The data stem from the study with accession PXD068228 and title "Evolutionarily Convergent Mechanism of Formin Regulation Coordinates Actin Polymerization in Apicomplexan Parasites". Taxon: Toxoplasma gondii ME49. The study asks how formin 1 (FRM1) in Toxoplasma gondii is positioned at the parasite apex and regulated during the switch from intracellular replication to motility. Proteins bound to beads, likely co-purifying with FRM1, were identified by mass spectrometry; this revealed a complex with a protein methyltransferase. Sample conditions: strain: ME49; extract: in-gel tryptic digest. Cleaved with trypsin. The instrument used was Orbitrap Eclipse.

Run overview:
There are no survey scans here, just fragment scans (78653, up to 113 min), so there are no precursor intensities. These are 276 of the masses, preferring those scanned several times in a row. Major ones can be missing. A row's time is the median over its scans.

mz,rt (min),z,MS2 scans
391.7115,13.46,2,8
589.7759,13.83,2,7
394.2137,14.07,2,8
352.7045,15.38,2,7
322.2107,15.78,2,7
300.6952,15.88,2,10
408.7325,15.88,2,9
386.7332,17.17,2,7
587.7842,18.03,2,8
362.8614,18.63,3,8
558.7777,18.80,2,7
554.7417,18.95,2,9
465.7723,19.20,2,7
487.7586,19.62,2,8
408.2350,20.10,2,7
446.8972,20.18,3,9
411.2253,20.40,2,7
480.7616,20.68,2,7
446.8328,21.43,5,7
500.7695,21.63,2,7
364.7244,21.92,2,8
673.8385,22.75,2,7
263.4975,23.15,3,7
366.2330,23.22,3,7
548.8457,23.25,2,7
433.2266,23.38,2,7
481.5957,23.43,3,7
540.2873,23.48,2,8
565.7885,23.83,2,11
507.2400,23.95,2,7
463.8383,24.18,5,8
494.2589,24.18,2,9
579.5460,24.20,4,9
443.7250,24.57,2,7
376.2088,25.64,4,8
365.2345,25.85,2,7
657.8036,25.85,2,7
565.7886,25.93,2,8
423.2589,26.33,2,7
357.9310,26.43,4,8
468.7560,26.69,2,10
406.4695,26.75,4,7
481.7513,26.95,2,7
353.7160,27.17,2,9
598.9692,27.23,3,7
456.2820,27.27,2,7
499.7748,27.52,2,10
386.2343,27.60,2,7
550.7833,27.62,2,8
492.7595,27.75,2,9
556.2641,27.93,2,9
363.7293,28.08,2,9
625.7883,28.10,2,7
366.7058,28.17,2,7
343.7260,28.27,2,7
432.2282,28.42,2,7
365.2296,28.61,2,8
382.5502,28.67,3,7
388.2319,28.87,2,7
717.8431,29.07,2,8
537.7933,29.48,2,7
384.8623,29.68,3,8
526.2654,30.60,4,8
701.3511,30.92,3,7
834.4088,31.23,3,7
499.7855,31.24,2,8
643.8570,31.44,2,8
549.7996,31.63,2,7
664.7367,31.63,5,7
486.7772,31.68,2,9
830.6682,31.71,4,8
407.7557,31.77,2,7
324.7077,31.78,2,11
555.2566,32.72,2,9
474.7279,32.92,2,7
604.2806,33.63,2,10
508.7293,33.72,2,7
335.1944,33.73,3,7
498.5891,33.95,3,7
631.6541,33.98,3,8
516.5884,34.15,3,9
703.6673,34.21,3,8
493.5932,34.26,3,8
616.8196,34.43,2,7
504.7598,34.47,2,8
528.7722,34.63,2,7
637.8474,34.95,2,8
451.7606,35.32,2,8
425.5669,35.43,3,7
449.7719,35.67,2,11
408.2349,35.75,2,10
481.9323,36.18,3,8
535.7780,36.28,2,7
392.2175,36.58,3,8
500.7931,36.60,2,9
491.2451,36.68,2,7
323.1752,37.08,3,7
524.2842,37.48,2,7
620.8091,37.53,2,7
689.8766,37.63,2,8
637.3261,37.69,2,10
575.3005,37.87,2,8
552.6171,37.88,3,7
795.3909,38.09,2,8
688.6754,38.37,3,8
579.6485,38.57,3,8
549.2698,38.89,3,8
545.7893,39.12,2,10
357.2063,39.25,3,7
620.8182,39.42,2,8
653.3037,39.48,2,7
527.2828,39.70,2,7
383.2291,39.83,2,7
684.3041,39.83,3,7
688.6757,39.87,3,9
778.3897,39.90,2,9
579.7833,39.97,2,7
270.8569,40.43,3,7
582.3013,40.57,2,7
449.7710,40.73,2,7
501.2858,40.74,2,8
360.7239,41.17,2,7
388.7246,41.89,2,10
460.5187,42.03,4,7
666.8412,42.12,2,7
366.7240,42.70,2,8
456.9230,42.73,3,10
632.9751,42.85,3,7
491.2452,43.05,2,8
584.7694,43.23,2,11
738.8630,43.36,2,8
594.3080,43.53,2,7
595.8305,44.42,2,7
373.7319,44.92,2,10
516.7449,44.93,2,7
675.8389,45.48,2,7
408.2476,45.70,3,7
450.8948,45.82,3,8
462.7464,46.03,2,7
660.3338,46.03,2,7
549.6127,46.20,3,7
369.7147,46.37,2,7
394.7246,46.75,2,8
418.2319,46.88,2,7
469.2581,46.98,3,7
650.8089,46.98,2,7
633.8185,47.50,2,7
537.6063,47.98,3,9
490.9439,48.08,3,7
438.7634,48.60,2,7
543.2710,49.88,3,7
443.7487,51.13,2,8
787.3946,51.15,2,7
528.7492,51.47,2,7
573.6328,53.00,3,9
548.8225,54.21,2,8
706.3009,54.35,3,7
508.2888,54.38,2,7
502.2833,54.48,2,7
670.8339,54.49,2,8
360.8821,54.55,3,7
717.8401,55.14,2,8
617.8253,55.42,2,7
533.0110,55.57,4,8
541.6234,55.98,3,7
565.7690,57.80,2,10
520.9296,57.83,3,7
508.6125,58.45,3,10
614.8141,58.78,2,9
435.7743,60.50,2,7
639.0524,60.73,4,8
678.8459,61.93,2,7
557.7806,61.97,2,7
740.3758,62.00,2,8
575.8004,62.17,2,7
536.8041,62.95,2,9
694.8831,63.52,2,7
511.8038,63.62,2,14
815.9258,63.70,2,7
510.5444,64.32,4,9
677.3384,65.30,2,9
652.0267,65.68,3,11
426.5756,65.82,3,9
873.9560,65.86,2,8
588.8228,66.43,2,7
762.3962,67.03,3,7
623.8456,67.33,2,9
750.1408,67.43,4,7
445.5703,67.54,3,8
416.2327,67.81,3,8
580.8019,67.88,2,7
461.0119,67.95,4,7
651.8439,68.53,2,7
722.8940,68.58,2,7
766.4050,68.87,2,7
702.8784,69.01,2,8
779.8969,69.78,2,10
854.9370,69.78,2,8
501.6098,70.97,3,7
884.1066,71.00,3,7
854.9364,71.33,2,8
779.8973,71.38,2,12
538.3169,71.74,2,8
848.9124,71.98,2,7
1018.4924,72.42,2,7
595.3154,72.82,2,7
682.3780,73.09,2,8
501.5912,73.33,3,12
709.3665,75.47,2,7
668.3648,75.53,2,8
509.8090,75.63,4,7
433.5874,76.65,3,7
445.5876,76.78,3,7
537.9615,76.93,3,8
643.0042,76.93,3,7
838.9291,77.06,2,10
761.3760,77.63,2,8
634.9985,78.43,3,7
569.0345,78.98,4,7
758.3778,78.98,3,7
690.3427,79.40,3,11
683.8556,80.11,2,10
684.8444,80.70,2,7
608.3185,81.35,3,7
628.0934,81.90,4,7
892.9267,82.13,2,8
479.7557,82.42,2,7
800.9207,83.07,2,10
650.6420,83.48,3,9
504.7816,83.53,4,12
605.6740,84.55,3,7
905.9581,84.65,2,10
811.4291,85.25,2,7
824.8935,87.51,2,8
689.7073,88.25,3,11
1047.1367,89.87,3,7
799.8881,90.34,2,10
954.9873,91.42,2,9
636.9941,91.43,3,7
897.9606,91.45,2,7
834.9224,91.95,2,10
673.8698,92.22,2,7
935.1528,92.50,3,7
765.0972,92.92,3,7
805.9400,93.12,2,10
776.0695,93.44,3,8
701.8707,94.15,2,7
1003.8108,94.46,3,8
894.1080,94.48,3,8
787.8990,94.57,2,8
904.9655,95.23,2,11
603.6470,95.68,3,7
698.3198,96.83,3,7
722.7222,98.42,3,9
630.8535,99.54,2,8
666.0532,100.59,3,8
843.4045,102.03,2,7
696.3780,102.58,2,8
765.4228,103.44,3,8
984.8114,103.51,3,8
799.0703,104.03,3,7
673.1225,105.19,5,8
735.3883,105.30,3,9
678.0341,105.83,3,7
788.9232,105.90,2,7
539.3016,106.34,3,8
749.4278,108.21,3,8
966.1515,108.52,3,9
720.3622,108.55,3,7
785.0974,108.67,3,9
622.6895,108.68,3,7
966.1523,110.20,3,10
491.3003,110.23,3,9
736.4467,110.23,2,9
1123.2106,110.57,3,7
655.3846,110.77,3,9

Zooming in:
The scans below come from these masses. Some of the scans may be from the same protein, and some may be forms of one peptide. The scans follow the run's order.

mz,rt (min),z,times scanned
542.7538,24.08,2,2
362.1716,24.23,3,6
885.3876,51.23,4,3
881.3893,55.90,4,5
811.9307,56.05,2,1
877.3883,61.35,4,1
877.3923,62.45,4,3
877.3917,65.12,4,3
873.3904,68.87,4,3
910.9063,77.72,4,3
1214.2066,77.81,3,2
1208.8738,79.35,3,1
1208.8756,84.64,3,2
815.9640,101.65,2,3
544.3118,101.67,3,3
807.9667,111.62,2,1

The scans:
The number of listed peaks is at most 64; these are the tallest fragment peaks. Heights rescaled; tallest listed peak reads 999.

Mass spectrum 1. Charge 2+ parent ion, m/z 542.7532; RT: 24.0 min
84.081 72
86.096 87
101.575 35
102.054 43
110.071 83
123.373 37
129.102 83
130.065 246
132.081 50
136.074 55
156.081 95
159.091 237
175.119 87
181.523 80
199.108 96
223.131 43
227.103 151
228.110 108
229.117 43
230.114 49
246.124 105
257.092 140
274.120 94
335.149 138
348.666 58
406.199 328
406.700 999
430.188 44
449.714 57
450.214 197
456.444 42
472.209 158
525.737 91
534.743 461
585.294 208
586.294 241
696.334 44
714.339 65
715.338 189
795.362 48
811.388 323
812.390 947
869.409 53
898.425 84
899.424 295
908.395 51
Fragment assignments: 175.119: y1 +R | 335.149: y2 +C[+57.0215] | 472.209: y3 +H | 585.294: y4 +L | 714.339: y5 +E | 811.388: y6 +P | 406.199: y6++ | 898.425: y7 +S | 449.714: y7++ | 274.120: b2 +WS | 696.334: y5-H2O | 348.666: y5-H2O++ | 246.124: a2 | 86.096: immonium L/I | 102.054: immonium E | 110.071: immonium H | 159.091: immonium W
Leading candidate: WSPELHC[+57.0215]R 0.99
Protein: Multi-pass transmembrane protein (TGME49_219270, A0A125YRY4)

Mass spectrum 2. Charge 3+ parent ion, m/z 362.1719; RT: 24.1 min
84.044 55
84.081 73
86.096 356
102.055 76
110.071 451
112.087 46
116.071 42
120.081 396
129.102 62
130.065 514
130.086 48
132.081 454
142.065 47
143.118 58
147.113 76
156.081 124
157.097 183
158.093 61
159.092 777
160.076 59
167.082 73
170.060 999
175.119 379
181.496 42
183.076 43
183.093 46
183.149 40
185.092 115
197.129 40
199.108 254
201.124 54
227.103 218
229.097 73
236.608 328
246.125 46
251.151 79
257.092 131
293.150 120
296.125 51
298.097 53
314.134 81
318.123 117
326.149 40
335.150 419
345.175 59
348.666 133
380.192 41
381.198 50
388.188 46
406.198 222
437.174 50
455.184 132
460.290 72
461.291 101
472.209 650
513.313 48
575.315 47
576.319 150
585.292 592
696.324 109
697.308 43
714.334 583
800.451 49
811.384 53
Same neutral mass as scan 1, in a different charge state and at about the same time. The peaks in common include that scan's y1, y2, y3, y4, y5, y6 and y6++.
Fragment assignments: 175.119: y1 +R | 335.150: y2 +C[+57.0215] | 472.209: y3 +H | 236.608: y3++ | 585.292: y4 +L | 293.150: y4++ | 714.334: y5 +E | 811.384: y6 +P | 406.198: y6++ | 158.093: y1-NH3 | 318.123: y2-NH3 | 455.184: y3-NH3 | 696.324: y5-H2O | 697.308: y5-NH3 | 348.666: y5-H2O++ | 246.125: a2 | 157.097: internal SP-CO | 167.082: internal SP-H2O | 185.092: internal SP | 199.108: internal PE-CO | 227.103: internal PE | 251.151: internal LH | 296.125: internal SPE-H2O | 298.097: internal HC[+57.0215] | 314.134: internal SPE | 380.192: internal ELH | 84.044: immonium E-H2O | 86.096: immonium L/I | 102.055: immonium E | 110.071: immonium H | 112.087: immonium R-NH3 | 159.092: immonium W
Leading candidate: WSPELHC[+57.0215]R 0.99
Protein: Multi-pass transmembrane protein (TGME49_219270, A0A125YRY4)

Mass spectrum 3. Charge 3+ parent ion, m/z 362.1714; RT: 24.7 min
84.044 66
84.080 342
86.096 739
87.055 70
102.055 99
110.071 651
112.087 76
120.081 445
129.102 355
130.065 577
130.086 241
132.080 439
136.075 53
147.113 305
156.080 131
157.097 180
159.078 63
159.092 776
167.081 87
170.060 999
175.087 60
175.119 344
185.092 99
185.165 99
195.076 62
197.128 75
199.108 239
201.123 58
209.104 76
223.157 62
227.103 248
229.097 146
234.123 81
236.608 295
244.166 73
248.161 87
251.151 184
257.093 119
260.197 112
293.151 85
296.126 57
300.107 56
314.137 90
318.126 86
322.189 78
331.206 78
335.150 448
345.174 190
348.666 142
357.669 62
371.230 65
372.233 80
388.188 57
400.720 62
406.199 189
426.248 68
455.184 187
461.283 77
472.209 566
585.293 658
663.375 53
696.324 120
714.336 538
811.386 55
Same neutral mass as scan 1, at another charge. Recurring here: scan 1's y1, y2, y3, y4, y5, y6 and y6++.
Fragment assignments: 175.119: y1 +R | 335.150: y2 +C[+57.0215] | 472.209: y3 +H | 236.608: y3++ | 585.293: y4 +L | 293.151: y4++ | 714.336: y5 +E | 357.669: y5++ | 811.386: y6 +P | 406.199: y6++ | 318.126: y2-NH3 | 455.184: y3-NH3 | 696.324: y5-H2O | 348.666: y5-H2O++ | 157.097: internal SP-CO | 167.081: internal SP-H2O | 185.092: internal SP | 199.108: internal PE-CO | 223.157: internal LH-CO | 227.103: internal PE | 251.151: internal LH | 296.126: internal SPE-H2O | 314.137: internal SPE | 84.044: immonium E-H2O | 86.096: immonium L/I | 102.055: immonium E | 110.071: immonium H | 112.087: immonium R-NH3 | 159.092: immonium W
Leading candidate: WSPELHC[+57.0215]R 0.99
Protein: Multi-pass transmembrane protein (TGME49_219270, A0A125YRY4)

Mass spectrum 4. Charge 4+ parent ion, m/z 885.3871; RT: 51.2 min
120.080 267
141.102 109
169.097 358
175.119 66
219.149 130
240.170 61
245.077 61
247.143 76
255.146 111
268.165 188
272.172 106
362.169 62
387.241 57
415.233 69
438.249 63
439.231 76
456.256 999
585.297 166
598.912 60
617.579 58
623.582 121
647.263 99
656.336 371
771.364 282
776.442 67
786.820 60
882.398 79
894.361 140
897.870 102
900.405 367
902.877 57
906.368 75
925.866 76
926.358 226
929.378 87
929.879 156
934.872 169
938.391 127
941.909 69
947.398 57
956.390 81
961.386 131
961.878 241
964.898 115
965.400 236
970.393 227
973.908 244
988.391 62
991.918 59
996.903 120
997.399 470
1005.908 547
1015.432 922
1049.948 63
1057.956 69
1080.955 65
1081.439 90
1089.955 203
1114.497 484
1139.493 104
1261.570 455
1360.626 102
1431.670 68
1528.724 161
Fragment assignments: 175.119: y1 +R | 272.172: y2 +P | 456.256: y4 +PS | 585.297: y5 +E | 656.336: y6 +A | 771.364: y7 +D | 900.405: y8 +E | 1015.432: y9 +D | 1114.497: y10 +V | 1261.570: y11 +F | 1360.626: y12 +V | 1431.670: y13 +A | 1528.724: y14 +P | 947.398: b9 | 906.368: b17++ | 934.872: b18++ +G | 623.582: b18+++ | 970.393: b19++ +A | 647.263: b19+++ | 1005.908: b20++ +A | 1089.955: b22++ +PA | 1139.493: b23++ +V | 255.146: y2-NH3 | 438.249: y4-H2O | 439.231: y4-NH3 | 882.398: y8-H2O | 925.866: b18-H2O++ | 926.358: b18-NH3++ | 961.386: b19-H2O++ | 961.878: b19-NH3++ | 996.903: b20-H2O++ | 997.399: b20-NH3++ | 1080.955: b22-H2O++ | 1081.439: b22-NH3++ | 141.102: internal AP-CO | 169.097: internal AP | 219.149: internal VF-CO | 245.077: internal DE | 247.143: internal VF | 268.165: internal PAV | 362.169: internal FVD | 415.233: internal PAVF | 120.080: immonium F
Leading candidate: QGTGYM[+15.9949]VGHHTM[+31.9898]SSTMGGAAPAVFVDEDAEPSPR 0.40 / QGTGYM[+15.9949]VGHHTMSSTM[+31.9898]GGAAPAVFVDEDAEPSPR 0.35 / QGTGYMVGHHTM[+31.9898]SSTM[+15.9949]GGAAPAVFVDEDAEPSPR 0.05 / another sequence or form 0.20
Localization is not certain.
Protein: Multi-pass transmembrane protein (TGME49_219270, A0A125YRY4), if the peptide is right

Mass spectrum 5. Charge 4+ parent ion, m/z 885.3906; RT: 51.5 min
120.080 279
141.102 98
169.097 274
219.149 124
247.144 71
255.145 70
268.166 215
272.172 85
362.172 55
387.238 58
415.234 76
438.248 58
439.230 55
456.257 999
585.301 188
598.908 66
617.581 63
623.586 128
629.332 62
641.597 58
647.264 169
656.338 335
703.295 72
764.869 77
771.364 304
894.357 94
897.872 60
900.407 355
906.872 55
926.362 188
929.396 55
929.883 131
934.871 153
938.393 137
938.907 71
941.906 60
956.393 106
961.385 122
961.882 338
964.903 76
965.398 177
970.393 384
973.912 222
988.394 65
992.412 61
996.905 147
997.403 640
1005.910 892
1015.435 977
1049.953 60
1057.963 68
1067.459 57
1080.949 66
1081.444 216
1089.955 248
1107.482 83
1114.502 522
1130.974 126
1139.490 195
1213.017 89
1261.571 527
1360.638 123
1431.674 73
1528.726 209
Fragment assignments: 272.172: y2 +PR | 456.257: y4 +PS | 585.301: y5 +E | 656.338: y6 +A | 771.364: y7 +D | 900.407: y8 +E | 1015.435: y9 +D | 1114.502: y10 +V | 1261.571: y11 +F | 1360.638: y12 +V | 1431.674: y13 +A | 1528.726: y14 +P | 764.869: y14++ | 934.871: b18++ | 623.586: b18+++ | 970.393: b19++ +A | 647.264: b19+++ | 1005.910: b20++ +A | 703.295: b21+++ +P | 1089.955: b22++ +A | 1139.490: b23++ +V | 1213.017: b24++ +F | 255.145: y2-NH3 | 438.248: y4-H2O | 439.230: y4-NH3 | 926.362: b18-NH3++ | 961.385: b19-H2O++ | 961.882: b19-NH3++ | 996.905: b20-H2O++ | 1080.949: b22-H2O++ | 1081.444: b22-NH3++ | 1130.974: b23-NH3++ | 141.102: internal AP-CO | 169.097: internal AP | 219.149: internal VF-CO | 247.144: internal VF | 268.166: internal PAV | 362.172: internal FVD | 415.234: internal PAVF | 629.332: internal PAVFVD | 120.080: immonium F
Leading candidate: QGTGYM[+15.9949]VGHHTM[+31.9898]SSTMGGAAPAVFVDEDAEPSPR 0.15 / QGTGYM[+15.9949]VGHHTMSSTM[+31.9898]GGAAPAVFVDEDAEPSPR 0.15 / another sequence or form 0.70
Localization is not certain.
Protein: Multi-pass transmembrane protein (TGME49_219270, A0A125YRY4), if the peptide is right

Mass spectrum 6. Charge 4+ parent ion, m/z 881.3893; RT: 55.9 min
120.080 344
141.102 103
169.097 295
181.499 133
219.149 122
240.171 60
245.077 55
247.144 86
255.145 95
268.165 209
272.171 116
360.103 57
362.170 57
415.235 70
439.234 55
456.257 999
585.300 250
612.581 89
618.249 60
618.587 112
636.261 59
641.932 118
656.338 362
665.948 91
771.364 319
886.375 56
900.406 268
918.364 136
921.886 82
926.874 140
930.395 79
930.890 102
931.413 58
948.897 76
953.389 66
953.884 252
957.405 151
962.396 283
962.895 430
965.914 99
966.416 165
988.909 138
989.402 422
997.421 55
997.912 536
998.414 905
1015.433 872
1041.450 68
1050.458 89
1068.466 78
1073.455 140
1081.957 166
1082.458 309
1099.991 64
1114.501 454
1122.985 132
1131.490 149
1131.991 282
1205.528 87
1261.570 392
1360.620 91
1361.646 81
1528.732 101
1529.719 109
Fragment assignments: 272.171: y2 +PR | 456.257: y4 +PS | 585.300: y5 +E | 656.338: y6 +A | 771.364: y7 +D | 900.406: y8 +E | 1015.433: y9 +D | 1114.501: y10 +V | 1261.570: y11 +F | 1528.732: y14 +PAV | 931.413: b9 | 1068.466: b10 +H | 926.874: b18++ | 618.249: b18+++ | 962.396: b19++ +A | 641.932: b19+++ | 997.912: b20++ +A | 1081.957: b22++ +PA | 1131.490: b23++ +V | 255.145: y2-NH3 | 439.234: y4-NH3 | 997.421: y9-H2O | 998.414: y9-NH3 | 1050.458: b10-H2O | 918.364: b18-NH3++ | 953.389: b19-H2O++ | 953.884: b19-NH3++ | 988.909: b20-H2O++ | 989.402: b20-NH3++ | 1122.985: b23-NH3++ | 141.102: internal AP-CO | 169.097: internal AP | 219.149: internal VF-CO | 245.077: internal DE | 247.144: internal VF | 268.165: internal PAV | 360.103: internal DED | 362.170: internal FVD | 415.235: internal PAVF | 120.080: immonium F | 618.587: b18+++ isotope | 962.895: b19++ isotope | 1082.458: b22++ isotope | 1131.991: b23++ isotope
Leading candidate: QGTGYMVGHHTM[+15.9949]SSTM[+15.9949]GGAAPAVFVDEDAEPSPR 0.75 / QGTGYM[+15.9949]VGHHTM[+15.9949]SSTMGGAAPAVFVDEDAEPSPR 0.05 / QGTGYM[+15.9949]VGHHTMSSTM[+15.9949]GGAAPAVFVDEDAEPSPR 0.05
Localization is not certain.
Protein: Multi-pass transmembrane protein (TGME49_219270, A0A125YRY4)

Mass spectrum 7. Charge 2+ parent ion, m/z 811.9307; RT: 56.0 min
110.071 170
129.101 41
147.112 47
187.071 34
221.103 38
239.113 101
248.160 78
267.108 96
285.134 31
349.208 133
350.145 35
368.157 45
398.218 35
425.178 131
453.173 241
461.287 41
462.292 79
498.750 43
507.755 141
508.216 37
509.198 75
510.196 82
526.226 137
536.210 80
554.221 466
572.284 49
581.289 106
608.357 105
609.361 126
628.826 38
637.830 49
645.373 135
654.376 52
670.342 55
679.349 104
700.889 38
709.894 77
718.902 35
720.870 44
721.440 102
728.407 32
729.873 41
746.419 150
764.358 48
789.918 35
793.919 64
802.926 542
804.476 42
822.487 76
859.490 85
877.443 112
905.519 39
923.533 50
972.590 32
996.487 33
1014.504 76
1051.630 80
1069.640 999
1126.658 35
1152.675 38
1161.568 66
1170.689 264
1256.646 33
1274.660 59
Fragment assignments: 147.112: y1 +K | 248.160: y2 +T | 349.208: y3 +T | 462.292: y4 +L | 609.361: y5 +F | 746.419: y6 +H | 972.590: y8 +II | 1069.640: y9 +P | 1170.689: y10 +T | 654.376: y11++ +H | 718.902: y12++ +E | 187.071: b2 +GE | 453.173: b4 +EH | 554.221: b5 +T | 764.358: b7 +PI | 877.443: b8 +I | 1014.504: b9 +H | 507.755: b9++ | 1161.568: b10 +F | 581.289: b10++ | 1274.660: b11 +L | 637.830: b11++ | 129.101: y1-H2O | 728.407: y6-H2O | 1051.630: y9-H2O | 1152.675: y10-H2O | 645.373: y11-H2O++ | 709.894: y12-H2O++ | 536.210: b5-H2O | 996.487: b9-H2O | 498.750: b9-H2O++ | 572.284: b10-H2O++ | 1256.646: b11-H2O | 628.826: b11-H2O++ | 679.349: b12-H2O++ | 729.873: b13-H2O++ | 425.178: a4 | 526.226: a5 | 802.926: parent-H2O++ | 221.103: internal HT-H2O | 239.113: internal HT | 267.108: internal EH | 285.134: internal HF | 350.145: internal EHT-H2O | 368.157: internal EHT | 398.218: internal IHF | 461.287: internal PIIH | 608.357: internal PIIHF | 721.440: internal PIIHFL | 110.071: immonium H
Leading candidate: GEEHTPIIHFLTTK 0.99
Protein: Multi-pass transmembrane protein (TGME49_219270, A0A125YRY4)

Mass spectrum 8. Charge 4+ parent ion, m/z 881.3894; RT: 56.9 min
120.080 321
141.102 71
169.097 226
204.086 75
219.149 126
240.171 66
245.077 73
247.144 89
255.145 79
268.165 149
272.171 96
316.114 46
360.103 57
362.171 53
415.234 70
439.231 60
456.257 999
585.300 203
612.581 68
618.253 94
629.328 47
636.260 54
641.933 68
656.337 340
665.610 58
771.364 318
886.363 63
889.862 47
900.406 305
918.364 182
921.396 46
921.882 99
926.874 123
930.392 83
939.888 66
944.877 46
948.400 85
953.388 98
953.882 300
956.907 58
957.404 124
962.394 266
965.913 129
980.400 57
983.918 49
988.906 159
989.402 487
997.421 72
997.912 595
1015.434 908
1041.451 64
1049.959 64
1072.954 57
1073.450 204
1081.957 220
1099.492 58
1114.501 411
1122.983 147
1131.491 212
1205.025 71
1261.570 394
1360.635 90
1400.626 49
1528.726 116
Fragment assignments: 272.171: y2 +PR | 456.257: y4 +PS | 585.300: y5 +E | 656.337: y6 +A | 771.364: y7 +D | 900.406: y8 +E | 1015.434: y9 +D | 1114.501: y10 +V | 1261.570: y11 +F | 1360.635: y12 +V | 1528.726: y14 +PA | 926.874: b18++ | 618.253: b18+++ | 962.394: b19++ +A | 641.933: b19+++ | 997.912: b20++ +A | 665.610: b20+++ | 1081.957: b22++ +PA | 1131.491: b23++ +V | 1205.025: b24++ +F | 255.145: y2-NH3 | 439.231: y4-NH3 | 997.421: y9-H2O | 918.364: b18-NH3++ | 953.388: b19-H2O++ | 953.882: b19-NH3++ | 988.906: b20-H2O++ | 989.402: b20-NH3++ | 1072.954: b22-H2O++ | 1073.450: b22-NH3++ | 1122.983: b23-NH3++ | 141.102: internal AP-CO | 169.097: internal AP | 219.149: internal VF-CO | 245.077: internal DE | 247.144: internal VF | 268.165: internal PAV | 316.114: internal EDA | 360.103: internal DED | 362.171: internal FVD | 415.234: internal PAVF | 629.328: internal PAVFVD | 120.080: immonium F
Leading candidate: QGTGYM[+15.9949]VGHHTM[+15.9949]SSTMGGAAPAVFVDEDAEPSPR 0.35 / QGTGYM[+15.9949]VGHHTMSSTM[+15.9949]GGAAPAVFVDEDAEPSPR 0.35 / QGTGYMVGHHTM[+15.9949]SSTM[+15.9949]GGAAPAVFVDEDAEPSPR 0.15
Localization is not certain.
Protein: Multi-pass transmembrane protein (TGME49_219270, A0A125YRY4)

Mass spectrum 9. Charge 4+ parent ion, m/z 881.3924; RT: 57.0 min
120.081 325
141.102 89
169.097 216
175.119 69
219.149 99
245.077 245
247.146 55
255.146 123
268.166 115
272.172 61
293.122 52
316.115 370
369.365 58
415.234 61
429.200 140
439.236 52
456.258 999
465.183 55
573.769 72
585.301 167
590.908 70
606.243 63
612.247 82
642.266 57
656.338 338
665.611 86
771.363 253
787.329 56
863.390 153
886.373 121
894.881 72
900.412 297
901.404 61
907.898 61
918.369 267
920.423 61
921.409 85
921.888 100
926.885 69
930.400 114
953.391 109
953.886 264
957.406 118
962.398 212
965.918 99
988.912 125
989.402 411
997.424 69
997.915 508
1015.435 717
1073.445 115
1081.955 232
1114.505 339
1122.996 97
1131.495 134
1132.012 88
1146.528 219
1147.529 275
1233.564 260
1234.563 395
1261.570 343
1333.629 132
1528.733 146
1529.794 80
Fragment assignments: 175.119: y1 +R | 272.172: y2 +P | 456.258: y4 +PS | 585.301: y5 +E | 656.338: y6 +A | 771.363: y7 +D | 900.412: y8 +E | 1015.435: y9 +D | 1114.505: y10 +V | 1261.570: y11 +F | 1528.733: y14 +PAV | 926.885: b18++ | 962.398: b19++ +A | 997.915: b20++ +A | 665.611: b20+++ | 1081.955: b22++ +PA | 1131.495: b23++ +V | 255.146: y2-NH3 | 439.236: y4-NH3 | 997.424: y9-H2O | 918.369: b18-NH3++ | 953.391: b19-H2O++ | 953.886: b19-NH3++ | 988.912: b20-H2O++ | 989.402: b20-NH3++ | 1073.445: b22-NH3++ | 141.102: internal AP-CO | 169.097: internal AP | 219.149: internal VF-CO | 247.146: internal VF | 268.166: internal PAV | 415.234: internal PAVF | 120.081: immonium F
Leading candidate: QGTGYM[+15.9949]VGHHTM[+15.9949]SSTMGGAAPAVFVDEDAEPSPR 0.35 / QGTGYM[+15.9949]VGHHTMSSTM[+15.9949]GGAAPAVFVDEDAEPSPR 0.35 / QGTGYMVGHHTM[+15.9949]SSTM[+15.9949]GGAAPAVFVDEDAEPSPR 0.20
Localization is not certain.
Protein: Multi-pass transmembrane protein (TGME49_219270, A0A125YRY4)
Probably mixed in: DEALVSPQGGEC[+57.0215]ALADK, charge 2, m/z 880.41; its peaks: 245.077: b2 | 316.115: b3 | 429.200: b4 | 863.390: y8 | 920.423: y9

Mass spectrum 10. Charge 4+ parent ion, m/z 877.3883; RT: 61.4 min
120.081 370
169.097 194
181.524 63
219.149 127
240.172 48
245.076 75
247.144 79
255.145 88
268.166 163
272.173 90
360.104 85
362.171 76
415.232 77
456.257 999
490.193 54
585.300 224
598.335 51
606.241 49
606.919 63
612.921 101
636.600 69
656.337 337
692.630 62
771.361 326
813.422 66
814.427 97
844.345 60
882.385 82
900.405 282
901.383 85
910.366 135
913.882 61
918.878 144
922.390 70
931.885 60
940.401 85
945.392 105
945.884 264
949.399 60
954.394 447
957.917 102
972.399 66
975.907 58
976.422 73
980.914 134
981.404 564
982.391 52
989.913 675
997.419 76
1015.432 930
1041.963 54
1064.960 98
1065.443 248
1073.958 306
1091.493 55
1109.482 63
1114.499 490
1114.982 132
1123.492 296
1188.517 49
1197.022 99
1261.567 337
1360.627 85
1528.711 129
Fragment assignments: 272.173: y2 +PR | 456.257: y4 +PS | 585.300: y5 +E | 656.337: y6 +A | 771.361: y7 +D | 900.405: y8 +E | 1015.432: y9 +D | 1114.499: y10 +V | 1261.567: y11 +F | 1360.627: y12 +V | 1528.711: y14 +PA | 918.878: b18++ | 612.921: b18+++ | 954.394: b19++ +A | 636.600: b19+++ | 989.913: b20++ +A | 692.630: b21+++ +P | 1073.958: b22++ +A | 1123.492: b23++ +V | 1197.022: b24++ +F | 255.145: y2-NH3 | 882.385: y8-H2O | 997.419: y9-H2O | 490.193: b5-NH3 | 910.366: b18-NH3++ | 945.392: b19-H2O++ | 945.884: b19-NH3++ | 980.914: b20-H2O++ | 981.404: b20-NH3++ | 1064.960: b22-H2O++ | 1065.443: b22-NH3++ | 1114.982: b23-NH3++ | 1188.517: b24-NH3++ | 169.097: internal AP | 219.149: internal VF-CO | 245.076: internal DE | 247.144: internal VF | 268.166: internal PAV | 360.104: internal DED | 362.171: internal FVD | 415.232: internal PAVF | 120.081: immonium F
Leading candidate: QGTGYM[+15.9949]VGHHTMSSTMGGAAPAVFVDEDAEPSPR 0.35 / QGTGYMVGHHTM[+15.9949]SSTMGGAAPAVFVDEDAEPSPR 0.25 / QGTGYMVGHHTMSSTM[+15.9949]GGAAPAVFVDEDAEPSPR 0.25
Localization is not certain.
Protein: Multi-pass transmembrane protein (TGME49_219270, A0A125YRY4)

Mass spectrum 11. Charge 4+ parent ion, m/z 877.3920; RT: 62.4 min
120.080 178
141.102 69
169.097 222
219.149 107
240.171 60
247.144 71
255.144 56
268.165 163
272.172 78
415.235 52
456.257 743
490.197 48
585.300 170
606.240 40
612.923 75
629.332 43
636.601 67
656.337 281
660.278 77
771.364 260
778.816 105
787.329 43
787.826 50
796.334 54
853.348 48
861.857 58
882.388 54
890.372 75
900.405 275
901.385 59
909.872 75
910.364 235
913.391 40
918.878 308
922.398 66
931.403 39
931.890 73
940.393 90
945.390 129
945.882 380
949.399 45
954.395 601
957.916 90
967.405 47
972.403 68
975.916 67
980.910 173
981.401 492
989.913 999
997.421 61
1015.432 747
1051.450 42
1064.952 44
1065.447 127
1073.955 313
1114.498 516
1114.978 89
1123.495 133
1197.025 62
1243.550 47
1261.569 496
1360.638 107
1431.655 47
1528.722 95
Fragment assignments: 272.172: y2 +PR | 456.257: y4 +PS | 585.300: y5 +E | 656.337: y6 +A | 771.364: y7 +D | 900.405: y8 +E | 1015.432: y9 +D | 1114.498: y10 +V | 1261.569: y11 +F | 1360.638: y12 +V | 1528.722: y14 +PA | 931.403: b9 | 796.334: b15++ | 861.857: b16++ +M | 890.372: b17++ +G | 918.878: b18++ +G | 612.923: b18+++ | 954.395: b19++ +A | 636.601: b19+++ | 989.913: b20++ +A | 660.278: b20+++ | 1073.955: b22++ +PA | 1123.495: b23++ +V | 1197.025: b24++ +F | 255.144: y2-NH3 | 882.388: y8-H2O | 997.421: y9-H2O | 1243.550: y11-H2O | 490.197: b5-NH3 | 913.391: b9-H2O | 1051.450: b10-NH3 | 787.329: b15-H2O++ | 787.826: b15-NH3++ | 853.348: b16-NH3++ | 909.872: b18-H2O++ | 910.364: b18-NH3++ | 945.390: b19-H2O++ | 945.882: b19-NH3++ | 980.910: b20-H2O++ | 981.401: b20-NH3++ | 1064.952: b22-H2O++ | 1065.447: b22-NH3++ | 1114.978: b23-NH3++ | 141.102: internal AP-CO | 169.097: internal AP | 219.149: internal VF-CO | 247.144: internal VF | 268.165: internal PAV | 415.235: internal PAVF | 629.332: internal PAVFVD | 120.080: immonium F
Leading candidate: QGTGYMVGHHTM[+15.9949]SSTMGGAAPAVFVDEDAEPSPR 0.60 / QGTGYM[+15.9949]VGHHTMSSTMGGAAPAVFVDEDAEPSPR 0.30 / QGTGYMVGHHTMSSTM[+15.9949]GGAAPAVFVDEDAEPSPR 0.10
Localization is not certain.
Protein: Multi-pass transmembrane protein (TGME49_219270, A0A125YRY4)

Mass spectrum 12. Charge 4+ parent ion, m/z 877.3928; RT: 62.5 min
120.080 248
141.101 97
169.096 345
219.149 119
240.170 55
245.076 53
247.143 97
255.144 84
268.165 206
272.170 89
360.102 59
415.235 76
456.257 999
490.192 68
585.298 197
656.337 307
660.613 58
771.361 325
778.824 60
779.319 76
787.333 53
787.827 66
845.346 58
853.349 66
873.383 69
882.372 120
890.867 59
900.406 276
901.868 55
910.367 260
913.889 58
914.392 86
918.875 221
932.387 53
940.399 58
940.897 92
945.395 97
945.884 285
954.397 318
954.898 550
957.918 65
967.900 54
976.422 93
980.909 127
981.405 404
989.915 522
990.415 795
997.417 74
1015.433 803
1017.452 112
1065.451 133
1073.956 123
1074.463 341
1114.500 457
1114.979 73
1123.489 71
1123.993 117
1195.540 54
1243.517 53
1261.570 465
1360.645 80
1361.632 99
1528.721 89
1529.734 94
Fragment assignments: 272.170: y2 +PR | 456.257: y4 +PS | 585.298: y5 +E | 656.337: y6 +A | 771.361: y7 +D | 900.406: y8 +E | 1015.433: y9 +D | 1114.500: y10 +V | 1261.570: y11 +F | 1360.645: y12 +V | 1528.721: y14 +PA | 918.875: b18++ | 954.397: b19++ +A | 989.915: b20++ +A | 1073.956: b22++ +PA | 1123.489: b23++ +V | 255.144: y2-NH3 | 997.417: y9-H2O | 490.192: b5-NH3 | 787.333: b15-H2O++ | 787.827: b15-NH3++ | 853.349: b16-NH3++ | 910.367: b18-NH3++ | 945.395: b19-H2O++ | 945.884: b19-NH3++ | 980.909: b20-H2O++ | 981.405: b20-NH3++ | 1065.451: b22-NH3++ | 1114.979: b23-NH3++ | 141.101: internal AP-CO | 169.096: internal AP | 219.149: internal VF-CO | 245.076: internal DE | 247.143: internal VF | 268.165: internal PAV | 360.102: internal DED | 415.235: internal PAVF | 120.080: immonium F | 954.898: b19++ isotope | 990.415: b20++ isotope | 1123.993: b23++ isotope | 1529.734: y14 isotope
Leading candidate: QGTGYM[+15.9949]VGHHTMSSTMGGAAPAVFVDEDAEPSPR 0.30 / QGTGYMVGHHTM[+15.9949]SSTMGGAAPAVFVDEDAEPSPR 0.30 / QGTGYMVGHHTMSSTM[+15.9949]GGAAPAVFVDEDAEPSPR 0.30
Localization is not certain.
Protein: Multi-pass transmembrane protein (TGME49_219270, A0A125YRY4)

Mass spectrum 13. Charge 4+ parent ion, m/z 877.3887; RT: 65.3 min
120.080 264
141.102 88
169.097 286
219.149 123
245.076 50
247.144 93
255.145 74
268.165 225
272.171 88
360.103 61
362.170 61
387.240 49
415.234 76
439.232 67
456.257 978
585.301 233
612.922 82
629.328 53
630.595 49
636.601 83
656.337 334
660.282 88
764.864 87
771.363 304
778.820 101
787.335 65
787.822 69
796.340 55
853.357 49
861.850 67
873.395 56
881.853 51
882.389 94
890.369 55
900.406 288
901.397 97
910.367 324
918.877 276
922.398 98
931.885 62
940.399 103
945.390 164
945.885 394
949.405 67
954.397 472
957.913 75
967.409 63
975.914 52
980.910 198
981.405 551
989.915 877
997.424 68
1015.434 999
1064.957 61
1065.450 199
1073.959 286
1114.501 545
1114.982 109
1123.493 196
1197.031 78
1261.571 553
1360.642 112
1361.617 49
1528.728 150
Fragment assignments: 272.171: y2 +PR | 456.257: y4 +PS | 585.301: y5 +E | 656.337: y6 +A | 771.363: y7 +D | 900.406: y8 +E | 1015.434: y9 +D | 1114.501: y10 +V | 1261.571: y11 +F | 1360.642: y12 +V | 1528.728: y14 +PA | 764.864: y14++ | 796.340: b15++ | 861.850: b16++ +M | 890.369: b17++ +G | 918.877: b18++ +G | 612.922: b18+++ | 954.397: b19++ +A | 636.601: b19+++ | 989.915: b20++ +A | 660.282: b20+++ | 1073.959: b22++ +PA | 1123.493: b23++ +V | 1197.031: b24++ +F | 255.145: y2-NH3 | 439.232: y4-NH3 | 882.389: y8-H2O | 997.424: y9-H2O | 787.335: b15-H2O++ | 787.822: b15-NH3++ | 881.853: b17-NH3++ | 910.367: b18-NH3++ | 945.390: b19-H2O++ | 945.885: b19-NH3++ | 980.910: b20-H2O++ | 981.405: b20-NH3++ | 1064.957: b22-H2O++ | 1065.450: b22-NH3++ | 1114.982: b23-NH3++ | 141.102: internal AP-CO | 169.097: internal AP | 219.149: internal VF-CO | 245.076: internal DE | 247.144: internal VF | 268.165: internal PAV | 360.103: internal DED | 362.170: internal FVD | 415.234: internal PAVF | 629.328: internal PAVFVD | 120.080: immonium F
Leading candidate: QGTGYM[+15.9949]VGHHTMSSTMGGAAPAVFVDEDAEPSPR 0.50 / QGTGYMVGHHTM[+15.9949]SSTMGGAAPAVFVDEDAEPSPR 0.30 / QGTGYMVGHHTMSSTM[+15.9949]GGAAPAVFVDEDAEPSPR 0.05
Localization is not certain.
Protein: Multi-pass transmembrane protein (TGME49_219270, A0A125YRY4)

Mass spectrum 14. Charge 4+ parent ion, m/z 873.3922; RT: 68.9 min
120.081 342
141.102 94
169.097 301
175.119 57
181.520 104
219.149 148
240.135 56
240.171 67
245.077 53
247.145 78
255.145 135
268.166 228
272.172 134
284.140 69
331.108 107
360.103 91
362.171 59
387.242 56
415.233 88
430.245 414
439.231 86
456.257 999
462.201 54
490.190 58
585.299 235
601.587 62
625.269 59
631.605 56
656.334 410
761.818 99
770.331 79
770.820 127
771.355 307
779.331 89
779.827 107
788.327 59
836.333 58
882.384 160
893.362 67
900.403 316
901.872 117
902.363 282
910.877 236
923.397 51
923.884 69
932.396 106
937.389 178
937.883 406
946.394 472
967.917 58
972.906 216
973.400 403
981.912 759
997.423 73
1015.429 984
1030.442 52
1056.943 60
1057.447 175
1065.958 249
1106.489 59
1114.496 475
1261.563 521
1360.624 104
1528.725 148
Fragment assignments: 175.119: y1 +R | 272.172: y2 +P | 456.257: y4 +PS | 585.299: y5 +E | 656.334: y6 +A | 771.355: y7 +D | 900.403: y8 +E | 1015.429: y9 +D | 1114.496: y10 +V | 1261.563: y11 +F | 1360.624: y12 +V | 1528.725: y14 +PA | 788.327: b15++ | 910.877: b18++ +MGG | 946.394: b19++ +A | 981.912: b20++ +A | 1030.442: b21++ +P | 1065.958: b22++ +A | 255.145: y2-NH3 | 439.231: y4-NH3 | 997.423: y9-H2O | 490.190: b5-NH3 | 779.331: b15-H2O++ | 779.827: b15-NH3++ | 901.872: b18-H2O++ | 902.363: b18-NH3++ | 937.389: b19-H2O++ | 937.883: b19-NH3++ | 972.906: b20-H2O++ | 973.400: b20-NH3++ | 1056.943: b22-H2O++ | 1057.447: b22-NH3++ | 1106.489: b23-H2O++ | 141.102: internal AP-CO | 169.097: internal AP | 219.149: internal VF-CO | 240.135: internal AAP | 245.077: internal DE | 247.145: internal VF | 268.166: internal PAV | 360.103: internal DED | 362.171: internal FVD | 415.233: internal PAVF | 120.081: immonium F
Leading candidate: QGTGYMVGHHTMSSTMGGAAPAVFVDEDAEPSPR 0.99
Protein: Multi-pass transmembrane protein (TGME49_219270, A0A125YRY4)

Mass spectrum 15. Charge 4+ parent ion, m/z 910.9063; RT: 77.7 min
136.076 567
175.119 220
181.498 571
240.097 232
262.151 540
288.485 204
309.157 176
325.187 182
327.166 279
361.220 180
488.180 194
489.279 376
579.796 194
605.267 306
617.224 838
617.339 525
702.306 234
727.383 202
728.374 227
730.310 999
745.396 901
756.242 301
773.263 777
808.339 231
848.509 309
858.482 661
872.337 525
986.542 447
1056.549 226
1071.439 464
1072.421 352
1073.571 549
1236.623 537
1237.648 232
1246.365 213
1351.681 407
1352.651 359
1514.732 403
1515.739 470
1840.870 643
Fragment assignments: 175.119: y1 +R | 262.151: y2 +S | 361.220: y3 +V | 489.279: y4 +Q | 617.339: y5 +Q | 745.396: y6 +Q | 858.482: y7 +L | 986.542: y8 +Q | 1073.571: y9 +S | 1236.623: y10 +Y | 1351.681: y11 +D | 1514.732: y12 +Y | 1840.870: y15 +PTQ | 773.263: b7 | 872.337: b8 +V | 1071.439: b10 +AQ | 727.383: y6-H2O | 728.374: y6-NH3 | 1056.549: y9-NH3 | 756.242: b7-NH3 | 309.157: internal PTQ-H2O | 327.166: internal PTQ | 488.180: internal PEGGM[+15.9949] | 617.224: internal PEGGM[+15.9949]E | 136.076: immonium Y | 1515.739: y12 isotope
Leading candidate: M[+31.9898]GSMGNYVAQPEGGM[+15.9949]EIPTQYDYSQLQQQVSR 0.45 / MGSM[+31.9898]GNYVAQPEGGM[+15.9949]EIPTQYDYSQLQQQVSR 0.40 / another sequence or form 0.15
Localization is not certain.
Protein: Multi-pass transmembrane protein (TGME49_219270, A0A125YRY4)

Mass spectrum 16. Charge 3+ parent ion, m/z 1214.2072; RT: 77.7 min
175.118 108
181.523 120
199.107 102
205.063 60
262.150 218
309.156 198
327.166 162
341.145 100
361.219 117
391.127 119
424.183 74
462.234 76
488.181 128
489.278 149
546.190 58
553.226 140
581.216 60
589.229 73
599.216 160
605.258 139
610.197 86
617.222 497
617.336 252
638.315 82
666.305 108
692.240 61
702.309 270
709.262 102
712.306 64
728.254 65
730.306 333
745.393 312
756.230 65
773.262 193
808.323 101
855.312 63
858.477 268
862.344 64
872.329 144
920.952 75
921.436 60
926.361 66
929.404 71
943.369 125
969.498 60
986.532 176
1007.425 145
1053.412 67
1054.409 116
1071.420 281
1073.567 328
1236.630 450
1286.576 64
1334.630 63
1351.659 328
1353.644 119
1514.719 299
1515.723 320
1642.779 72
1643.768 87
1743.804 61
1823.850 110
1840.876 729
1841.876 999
Fragment assignments: 175.118: y1 +R | 262.150: y2 +S | 361.219: y3 +V | 489.278: y4 +Q | 617.336: y5 +Q | 745.393: y6 +Q | 858.477: y7 +L | 986.532: y8 +Q | 1073.567: y9 +S | 1236.630: y10 +Y | 1351.659: y11 +D | 1514.719: y12 +Y | 1642.779: y13 +Q | 1840.876: y15 +PT | 920.952: y15++ | 610.197: b6 | 773.262: b7 +Y | 872.329: b8 +V | 943.369: b9 +A | 1071.420: b10 +Q | 1334.630: y11-NH3 | 1823.850: y15-NH3 | 756.230: b7-NH3 | 1053.412: b10-H2O | 199.107: internal PT | 205.063: internal GM[+15.9949] | 309.156: internal PTQ-H2O | 327.166: internal PTQ | 341.145: internal PEGG | 391.127: internal EGGM[+15.9949] | 462.234: internal YVAQ | 488.181: internal PEGGM[+15.9949] | 605.258: internal PTQYD | 617.222: internal PEGGM[+15.9949]E | 1515.723: y12 isotope | 1841.876: y15 isotope
Leading candidate: MGSM[+31.9898]GNYVAQPEGGM[+15.9949]EIPTQYDYSQLQQQVSR 0.45 / M[+31.9898]GSMGNYVAQPEGGM[+15.9949]EIPTQYDYSQLQQQVSR 0.40 / another sequence or form 0.15
Localization is not certain.
Protein: Multi-pass transmembrane protein (TGME49_219270, A0A125YRY4)

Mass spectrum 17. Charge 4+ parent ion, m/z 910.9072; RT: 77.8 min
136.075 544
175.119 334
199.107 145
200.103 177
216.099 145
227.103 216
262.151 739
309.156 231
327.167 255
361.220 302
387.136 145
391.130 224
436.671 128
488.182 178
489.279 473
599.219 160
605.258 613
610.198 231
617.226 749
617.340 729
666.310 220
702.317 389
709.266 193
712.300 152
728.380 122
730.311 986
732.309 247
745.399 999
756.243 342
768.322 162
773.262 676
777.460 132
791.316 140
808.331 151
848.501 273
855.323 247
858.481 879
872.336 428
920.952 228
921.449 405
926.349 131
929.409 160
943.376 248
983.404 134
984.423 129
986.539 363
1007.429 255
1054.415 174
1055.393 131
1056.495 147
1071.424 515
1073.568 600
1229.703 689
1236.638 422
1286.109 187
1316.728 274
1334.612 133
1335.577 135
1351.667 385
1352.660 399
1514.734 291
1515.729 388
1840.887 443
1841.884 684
Fragment assignments: 175.119: y1 +R | 262.151: y2 +S | 361.220: y3 +V | 489.279: y4 +Q | 617.340: y5 +Q | 745.399: y6 +Q | 858.481: y7 +L | 986.539: y8 +Q | 1073.568: y9 +S | 1236.638: y10 +Y | 1351.667: y11 +D | 1514.734: y12 +Y | 1840.887: y15 +PTQ | 920.952: y15++ | 610.198: b6 | 773.262: b7 +Y | 872.336: b8 +V | 943.376: b9 +A | 1071.424: b10 +Q | 728.380: y6-NH3 | 756.243: b7-NH3 | 926.349: b9-NH3 | 199.107: internal PT | 200.103: internal AQ | 216.099: internal SQ | 227.103: internal PE | 309.156: internal PTQ-H2O | 327.167: internal PTQ | 391.130: internal EGGM[+15.9949] | 488.182: internal PEGGM[+15.9949] | 605.258: internal PTQYD | 617.226: internal PEGGM[+15.9949]E | 768.322: internal PTQYDY | 136.075: immonium Y | 921.449: y15++ isotope | 1352.660: y11 isotope | 1515.729: y12 isotope | 1841.884: y15 isotope
Leading candidate: M[+31.9898]GSMGNYVAQPEGGM[+15.9949]EIPTQYDYSQLQQQVSR 0.60 / MGSM[+31.9898]GNYVAQPEGGM[+15.9949]EIPTQYDYSQLQQQVSR 0.30 / another sequence or form 0.10
Localization is not certain.
Protein: Multi-pass transmembrane protein (TGME49_219270, A0A125YRY4)

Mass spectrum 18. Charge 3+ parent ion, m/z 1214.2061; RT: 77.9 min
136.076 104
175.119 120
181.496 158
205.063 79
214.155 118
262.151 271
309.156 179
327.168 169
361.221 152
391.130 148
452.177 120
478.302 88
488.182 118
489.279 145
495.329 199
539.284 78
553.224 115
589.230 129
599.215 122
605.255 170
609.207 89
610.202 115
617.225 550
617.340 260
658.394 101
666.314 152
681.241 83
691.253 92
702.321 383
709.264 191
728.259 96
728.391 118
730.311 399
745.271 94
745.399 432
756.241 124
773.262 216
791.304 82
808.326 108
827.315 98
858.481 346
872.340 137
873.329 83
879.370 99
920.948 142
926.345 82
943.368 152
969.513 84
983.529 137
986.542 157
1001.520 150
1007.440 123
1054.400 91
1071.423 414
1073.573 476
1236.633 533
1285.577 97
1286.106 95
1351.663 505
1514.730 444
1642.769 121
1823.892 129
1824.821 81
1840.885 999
Fragment assignments: 175.119: y1 +R | 262.151: y2 +S | 361.221: y3 +V | 489.279: y4 +Q | 617.340: y5 +Q | 745.399: y6 +Q | 858.481: y7 +L | 986.542: y8 +Q | 1073.573: y9 +S | 1236.633: y10 +Y | 1351.663: y11 +D | 1514.730: y12 +Y | 1840.885: y15 +PTQ | 920.948: y15++ | 610.202: b6 | 773.262: b7 +Y | 943.368: b9 +VA | 1071.423: b10 +Q | 969.513: y8-NH3 | 756.241: b7-NH3 | 926.345: b9-NH3 | 1054.400: b10-NH3 | 745.271: a7 | 205.063: internal GM[+15.9949] | 309.156: internal PTQ-H2O | 327.168: internal PTQ | 391.130: internal EGGM[+15.9949] | 488.182: internal PEGGM[+15.9949] | 605.255: internal PTQYD | 617.225: internal PEGGM[+15.9949]E | 136.076: immonium Y
Leading candidate: MGSM[+31.9898]GNYVAQPEGGM[+15.9949]EIPTQYDYSQLQQQVSR 0.65 / M[+31.9898]GSMGNYVAQPEGGM[+15.9949]EIPTQYDYSQLQQQVSR 0.20 / another sequence or form 0.15
Localization is not certain.
Protein: Multi-pass transmembrane protein (TGME49_219270, A0A125YRY4)

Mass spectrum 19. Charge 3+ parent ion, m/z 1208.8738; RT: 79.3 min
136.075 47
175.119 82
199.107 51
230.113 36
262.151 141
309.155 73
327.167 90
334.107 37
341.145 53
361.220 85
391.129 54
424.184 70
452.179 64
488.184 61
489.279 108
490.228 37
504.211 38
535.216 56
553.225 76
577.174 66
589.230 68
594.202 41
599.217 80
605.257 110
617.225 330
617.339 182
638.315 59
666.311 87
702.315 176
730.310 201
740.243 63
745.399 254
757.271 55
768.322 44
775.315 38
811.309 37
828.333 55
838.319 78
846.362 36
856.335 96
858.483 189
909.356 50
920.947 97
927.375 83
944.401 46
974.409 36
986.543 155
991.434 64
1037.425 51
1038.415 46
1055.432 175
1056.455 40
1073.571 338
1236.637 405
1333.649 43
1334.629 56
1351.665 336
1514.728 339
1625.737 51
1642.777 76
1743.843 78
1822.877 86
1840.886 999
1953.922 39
Fragment assignments: 175.119: y1 +R | 262.151: y2 +S | 361.220: y3 +V | 489.279: y4 +Q | 617.339: y5 +Q | 745.399: y6 +Q | 858.483: y7 +L | 986.543: y8 +Q | 1073.571: y9 +S | 1236.637: y10 +Y | 1351.665: y11 +D | 1514.728: y12 +Y | 1642.777: y13 +Q | 1743.843: y14 +T | 1840.886: y15 +P | 920.947: y15++ | 594.202: b6 | 757.271: b7 +Y | 856.335: b8 +V | 927.375: b9 +A | 1055.432: b10 +Q | 1333.649: y11-H2O | 1334.629: y11-NH3 | 1822.877: y15-H2O | 577.174: b6-NH3 | 740.243: b7-NH3 | 838.319: b8-H2O | 909.356: b9-H2O | 991.434: b10-CH4SO | 1037.425: b10-H2O | 1038.415: b10-NH3 | 199.107: internal PT | 230.113: internal TQ | 309.155: internal PTQ-H2O | 327.167: internal PTQ | 334.107: internal GM[+15.9949]E | 341.145: internal PEGG | 391.129: internal EGGM[+15.9949] | 488.184: internal PEGGM[+15.9949] | 490.228: internal PTQY | 605.257: internal PTQYD | 617.225: internal PEGGM[+15.9949]E | 768.322: internal PTQYDY | 136.075: immonium Y
Leading candidate: MGSM[+15.9949]GNYVAQPEGGM[+15.9949]EIPTQYDYSQLQQQVSR 0.60 / M[+15.9949]GSMGNYVAQPEGGM[+15.9949]EIPTQYDYSQLQQQVSR 0.40
Localization is not certain.
Protein: Multi-pass transmembrane protein (TGME49_219270, A0A125YRY4)

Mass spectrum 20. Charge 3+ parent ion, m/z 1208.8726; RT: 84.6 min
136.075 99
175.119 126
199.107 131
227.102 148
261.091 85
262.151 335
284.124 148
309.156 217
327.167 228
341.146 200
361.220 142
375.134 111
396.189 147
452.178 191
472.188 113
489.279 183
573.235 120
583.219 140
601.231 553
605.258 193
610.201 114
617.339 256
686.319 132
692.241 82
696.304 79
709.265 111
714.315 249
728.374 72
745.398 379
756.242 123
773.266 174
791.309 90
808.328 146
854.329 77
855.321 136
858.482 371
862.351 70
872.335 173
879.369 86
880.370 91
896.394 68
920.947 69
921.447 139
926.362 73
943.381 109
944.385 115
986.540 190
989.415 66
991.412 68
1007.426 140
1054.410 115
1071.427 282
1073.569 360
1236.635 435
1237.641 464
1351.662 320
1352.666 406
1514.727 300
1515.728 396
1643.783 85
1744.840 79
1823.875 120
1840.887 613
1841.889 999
Fragment assignments: 175.119: y1 +R | 262.151: y2 +S | 361.220: y3 +V | 489.279: y4 +Q | 617.339: y5 +Q | 745.398: y6 +Q | 858.482: y7 +L | 986.540: y8 +Q | 1073.569: y9 +S | 1236.635: y10 +Y | 1351.662: y11 +D | 1514.727: y12 +Y | 1840.887: y15 +PTQ | 920.947: y15++ | 610.201: b6 | 773.266: b7 +Y | 872.335: b8 +V | 1071.427: b10 +AQ | 728.374: y6-NH3 | 1823.875: y15-NH3 | 375.134: b4-CH4SO | 709.265: b7-CH4SO | 756.242: b7-NH3 | 808.328: b8-CH4SO | 879.369: b9-CH4SO | 1007.426: b10-CH4SO | 1054.410: b10-NH3 | 199.107: internal PT | 227.102: internal PE | 261.091: internal ME | 284.124: internal PEG | 309.156: internal PTQ-H2O | 327.167: internal PTQ | 341.146: internal PEGG | 472.188: internal PEGGM | 601.231: internal PEGGME | 605.258: internal PTQYD | 136.075: immonium Y | 880.370: b9-CH4SO isotope | 921.447: y15++ isotope | 1237.641: y10 isotope | 1352.666: y11 isotope | 1515.728: y12 isotope | 1841.889: y15 isotope
Leading candidate: M[+15.9949]GSM[+15.9949]GNYVAQPEGGMEIPTQYDYSQLQQQVSR 0.99
Protein: Multi-pass transmembrane protein (TGME49_219270, A0A125YRY4)

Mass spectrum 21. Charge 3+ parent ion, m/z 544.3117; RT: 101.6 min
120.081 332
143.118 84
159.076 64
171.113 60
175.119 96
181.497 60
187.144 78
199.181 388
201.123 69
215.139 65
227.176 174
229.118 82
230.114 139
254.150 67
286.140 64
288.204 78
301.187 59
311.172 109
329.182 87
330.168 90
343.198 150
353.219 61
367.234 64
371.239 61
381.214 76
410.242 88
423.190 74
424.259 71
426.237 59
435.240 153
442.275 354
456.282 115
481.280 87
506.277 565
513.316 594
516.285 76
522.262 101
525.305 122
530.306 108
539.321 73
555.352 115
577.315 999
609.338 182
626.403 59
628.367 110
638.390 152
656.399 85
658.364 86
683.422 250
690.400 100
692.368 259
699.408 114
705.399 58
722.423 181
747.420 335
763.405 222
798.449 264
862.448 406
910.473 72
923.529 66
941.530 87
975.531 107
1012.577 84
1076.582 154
Fragment assignments: 175.119: y1 +R | 288.204: y2 +L | 435.240: y3 +M[+15.9949] | 506.277: y4 +A | 577.315: y5 +A | 690.400: y6 +L | 747.420: y7 +G | 862.448: y8 +D | 975.531: y9 +L | 1076.582: y10 +T | 227.176: b2 +IL | 456.282: b5 +SAA | 555.352: b6 +V | 656.399: b7 +T | 941.530: b10 +LDG | 371.239: y3-CH4SO | 442.275: y4-CH4SO | 513.316: y5-CH4SO | 626.403: y6-CH4SO | 683.422: y7-CH4SO | 798.449: y8-CH4SO | 1012.577: y10-CH4SO | 367.234: b4-H2O | 638.390: b7-H2O | 923.529: b10-H2O | 199.181: a2 | 143.118: internal AV-CO | 159.076: internal SA | 171.113: internal AV | 187.144: internal TL-CO | 201.123: internal LS | 215.139: internal TL | 229.118: internal LD | 230.114: internal SAA | 286.140: internal LDG | 329.182: internal SAAV | 330.168: internal TLD | 343.198: internal LSAA
Leading candidate: ILSAAVTLDGLAAM[+15.9949]LR 0.99
Protein: Multi-pass transmembrane protein (TGME49_219270, A0A125YRY4)
Probably mixed in: NPVVAQLFAGIVM[+15.9949]EK, charge 3, m/z 544.63; its peaks: 311.172: b3 | 410.242: b4 | 423.190: y3 | 481.280: b5 | 522.262: y4 | 609.338: b6 | 692.368: y6 | 722.423: b7 | 763.405: y7 | 910.473: y8

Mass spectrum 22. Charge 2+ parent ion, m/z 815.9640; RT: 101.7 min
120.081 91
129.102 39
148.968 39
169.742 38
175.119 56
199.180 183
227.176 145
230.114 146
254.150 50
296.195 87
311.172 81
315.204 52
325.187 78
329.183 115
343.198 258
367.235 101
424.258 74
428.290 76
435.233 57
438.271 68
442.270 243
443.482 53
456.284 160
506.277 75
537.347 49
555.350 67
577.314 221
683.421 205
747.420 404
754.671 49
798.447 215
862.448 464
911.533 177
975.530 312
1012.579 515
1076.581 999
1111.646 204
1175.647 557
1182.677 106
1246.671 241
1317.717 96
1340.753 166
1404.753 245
The same neutral mass as scan 21, at another charge and at about the same time. Shared peaks include scan 21's b6, y1, y4, y5, y7, y8, y9 and y10.
Fragment assignments: 175.119: y1 +R | 506.277: y4 +AM[+15.9949]L | 577.314: y5 +A | 747.420: y7 +GL | 862.448: y8 +D | 975.530: y9 +L | 1076.581: y10 +T | 1175.647: y11 +V | 1317.717: y13 +AA | 1404.753: y14 +S | 227.176: b2 +IL | 456.284: b5 +SAA | 555.350: b6 +V | 683.421: y7-CH4SO | 798.447: y8-CH4SO | 911.533: y9-CH4SO | 1012.579: y10-CH4SO | 1111.646: y11-CH4SO | 1340.753: y14-CH4SO | 296.195: b3-H2O | 367.235: b4-H2O | 438.271: b5-H2O | 199.180: a2 | 428.290: a5 | 230.114: internal SAA | 329.183: internal SAAV | 343.198: internal LSAA
Leading candidate: ILSAAVTLDGLAAM[+15.9949]LR 0.99
Protein: Multi-pass transmembrane protein (TGME49_219270, A0A125YRY4)

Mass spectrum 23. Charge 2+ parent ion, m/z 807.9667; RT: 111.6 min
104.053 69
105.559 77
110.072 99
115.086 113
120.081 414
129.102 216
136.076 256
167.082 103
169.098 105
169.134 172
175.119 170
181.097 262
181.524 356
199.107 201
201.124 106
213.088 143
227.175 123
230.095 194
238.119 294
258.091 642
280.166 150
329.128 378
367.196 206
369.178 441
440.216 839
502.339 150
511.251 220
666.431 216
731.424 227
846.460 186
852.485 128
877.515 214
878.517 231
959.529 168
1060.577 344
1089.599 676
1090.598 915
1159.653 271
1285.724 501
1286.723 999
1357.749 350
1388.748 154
Relative to scan 21, this peptide measures about 15.99 Da lighter. Shared peaks include that scan's b2 and y1. Moved by the same mass: scan 21's y7 to 731.424, y8 to 846.460, y9 to 959.529, y10 to 1060.577.
Fragment assignments: 175.119: y1 +R | 731.424: y7 | 846.460: y8 +D | 959.529: y9 +L | 1060.577: y10 +T | 1159.653: y11 +V | 1388.748: y14 +SAA | 227.175: b2 +IL | 104.053: immonium M
Leading candidate: ILSAAVTLDGLAAMLR 0.90
Protein: Multi-pass transmembrane protein (TGME49_219270, A0A125YRY4)

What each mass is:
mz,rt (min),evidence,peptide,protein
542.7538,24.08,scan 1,WSPELHC[+57.0215]R,Multi-pass transmembrane protein (A0A125YRY4)
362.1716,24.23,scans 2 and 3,WSPELHC[+57.0215]R,Multi-pass transmembrane protein (A0A125YRY4)
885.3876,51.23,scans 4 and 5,QGTGYM[+15.9949]VGHHTM[+31.9898]SSTMGGAAPAVFVDEDAEPSPR (only a guess),"Multi-pass transmembrane protein (A0A125YRY4), if the peptide is right"
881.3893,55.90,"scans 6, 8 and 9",QGTGYMVGHHTM[+15.9949]SSTM[+15.9949]GGAAPAVFVDEDAEPSPR (site uncertain),Multi-pass transmembrane protein (A0A125YRY4)
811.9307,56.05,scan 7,GEEHTPIIHFLTTK,Multi-pass transmembrane protein (A0A125YRY4)
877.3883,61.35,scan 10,QGTGYM[+15.9949]VGHHTMSSTMGGAAPAVFVDEDAEPSPR (site uncertain),Multi-pass transmembrane protein (A0A125YRY4)
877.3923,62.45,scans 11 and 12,QGTGYMVGHHTM[+15.9949]SSTMGGAAPAVFVDEDAEPSPR (site uncertain),Multi-pass transmembrane protein (A0A125YRY4)
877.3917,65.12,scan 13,QGTGYM[+15.9949]VGHHTMSSTMGGAAPAVFVDEDAEPSPR (site uncertain),Multi-pass transmembrane protein (A0A125YRY4)
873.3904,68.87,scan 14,QGTGYMVGHHTMSSTMGGAAPAVFVDEDAEPSPR,Multi-pass transmembrane protein (A0A125YRY4)
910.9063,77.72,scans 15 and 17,M[+31.9898]GSMGNYVAQPEGGM[+15.9949]EIPTQYDYSQLQQQVSR (site uncertain),Multi-pass transmembrane protein (A0A125YRY4)
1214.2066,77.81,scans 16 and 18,MGSM[+31.9898]GNYVAQPEGGM[+15.9949]EIPTQYDYSQLQQQVSR (site uncertain),Multi-pass transmembrane protein (A0A125YRY4)
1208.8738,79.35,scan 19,MGSM[+15.9949]GNYVAQPEGGM[+15.9949]EIPTQYDYSQLQQQVSR (site uncertain),Multi-pass transmembrane protein (A0A125YRY4)
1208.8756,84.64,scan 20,M[+15.9949]GSM[+15.9949]GNYVAQPEGGMEIPTQYDYSQLQQQVSR,Multi-pass transmembrane protein (A0A125YRY4)
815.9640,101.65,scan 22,ILSAAVTLDGLAAM[+15.9949]LR,Multi-pass transmembrane protein (A0A125YRY4)
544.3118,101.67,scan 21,ILSAAVTLDGLAAM[+15.9949]LR,Multi-pass transmembrane protein (A0A125YRY4)
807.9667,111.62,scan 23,ILSAAVTLDGLAAMLR,Multi-pass transmembrane protein (A0A125YRY4)

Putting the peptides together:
- Scans 1, 2, 3, 6, 7, 8, 9, 10, 11, 12, 13, 14, 15, 16, 17, 18, 19, 20, 21, 22 and 23: 5 peptides of Multi-pass transmembrane protein (TGME49_219270, A0A125YRY4). These scans cover residues 24-71, 153-168, 283-290 and 346-377 of its 389 residues. Scans 4 and 5 may belong here too.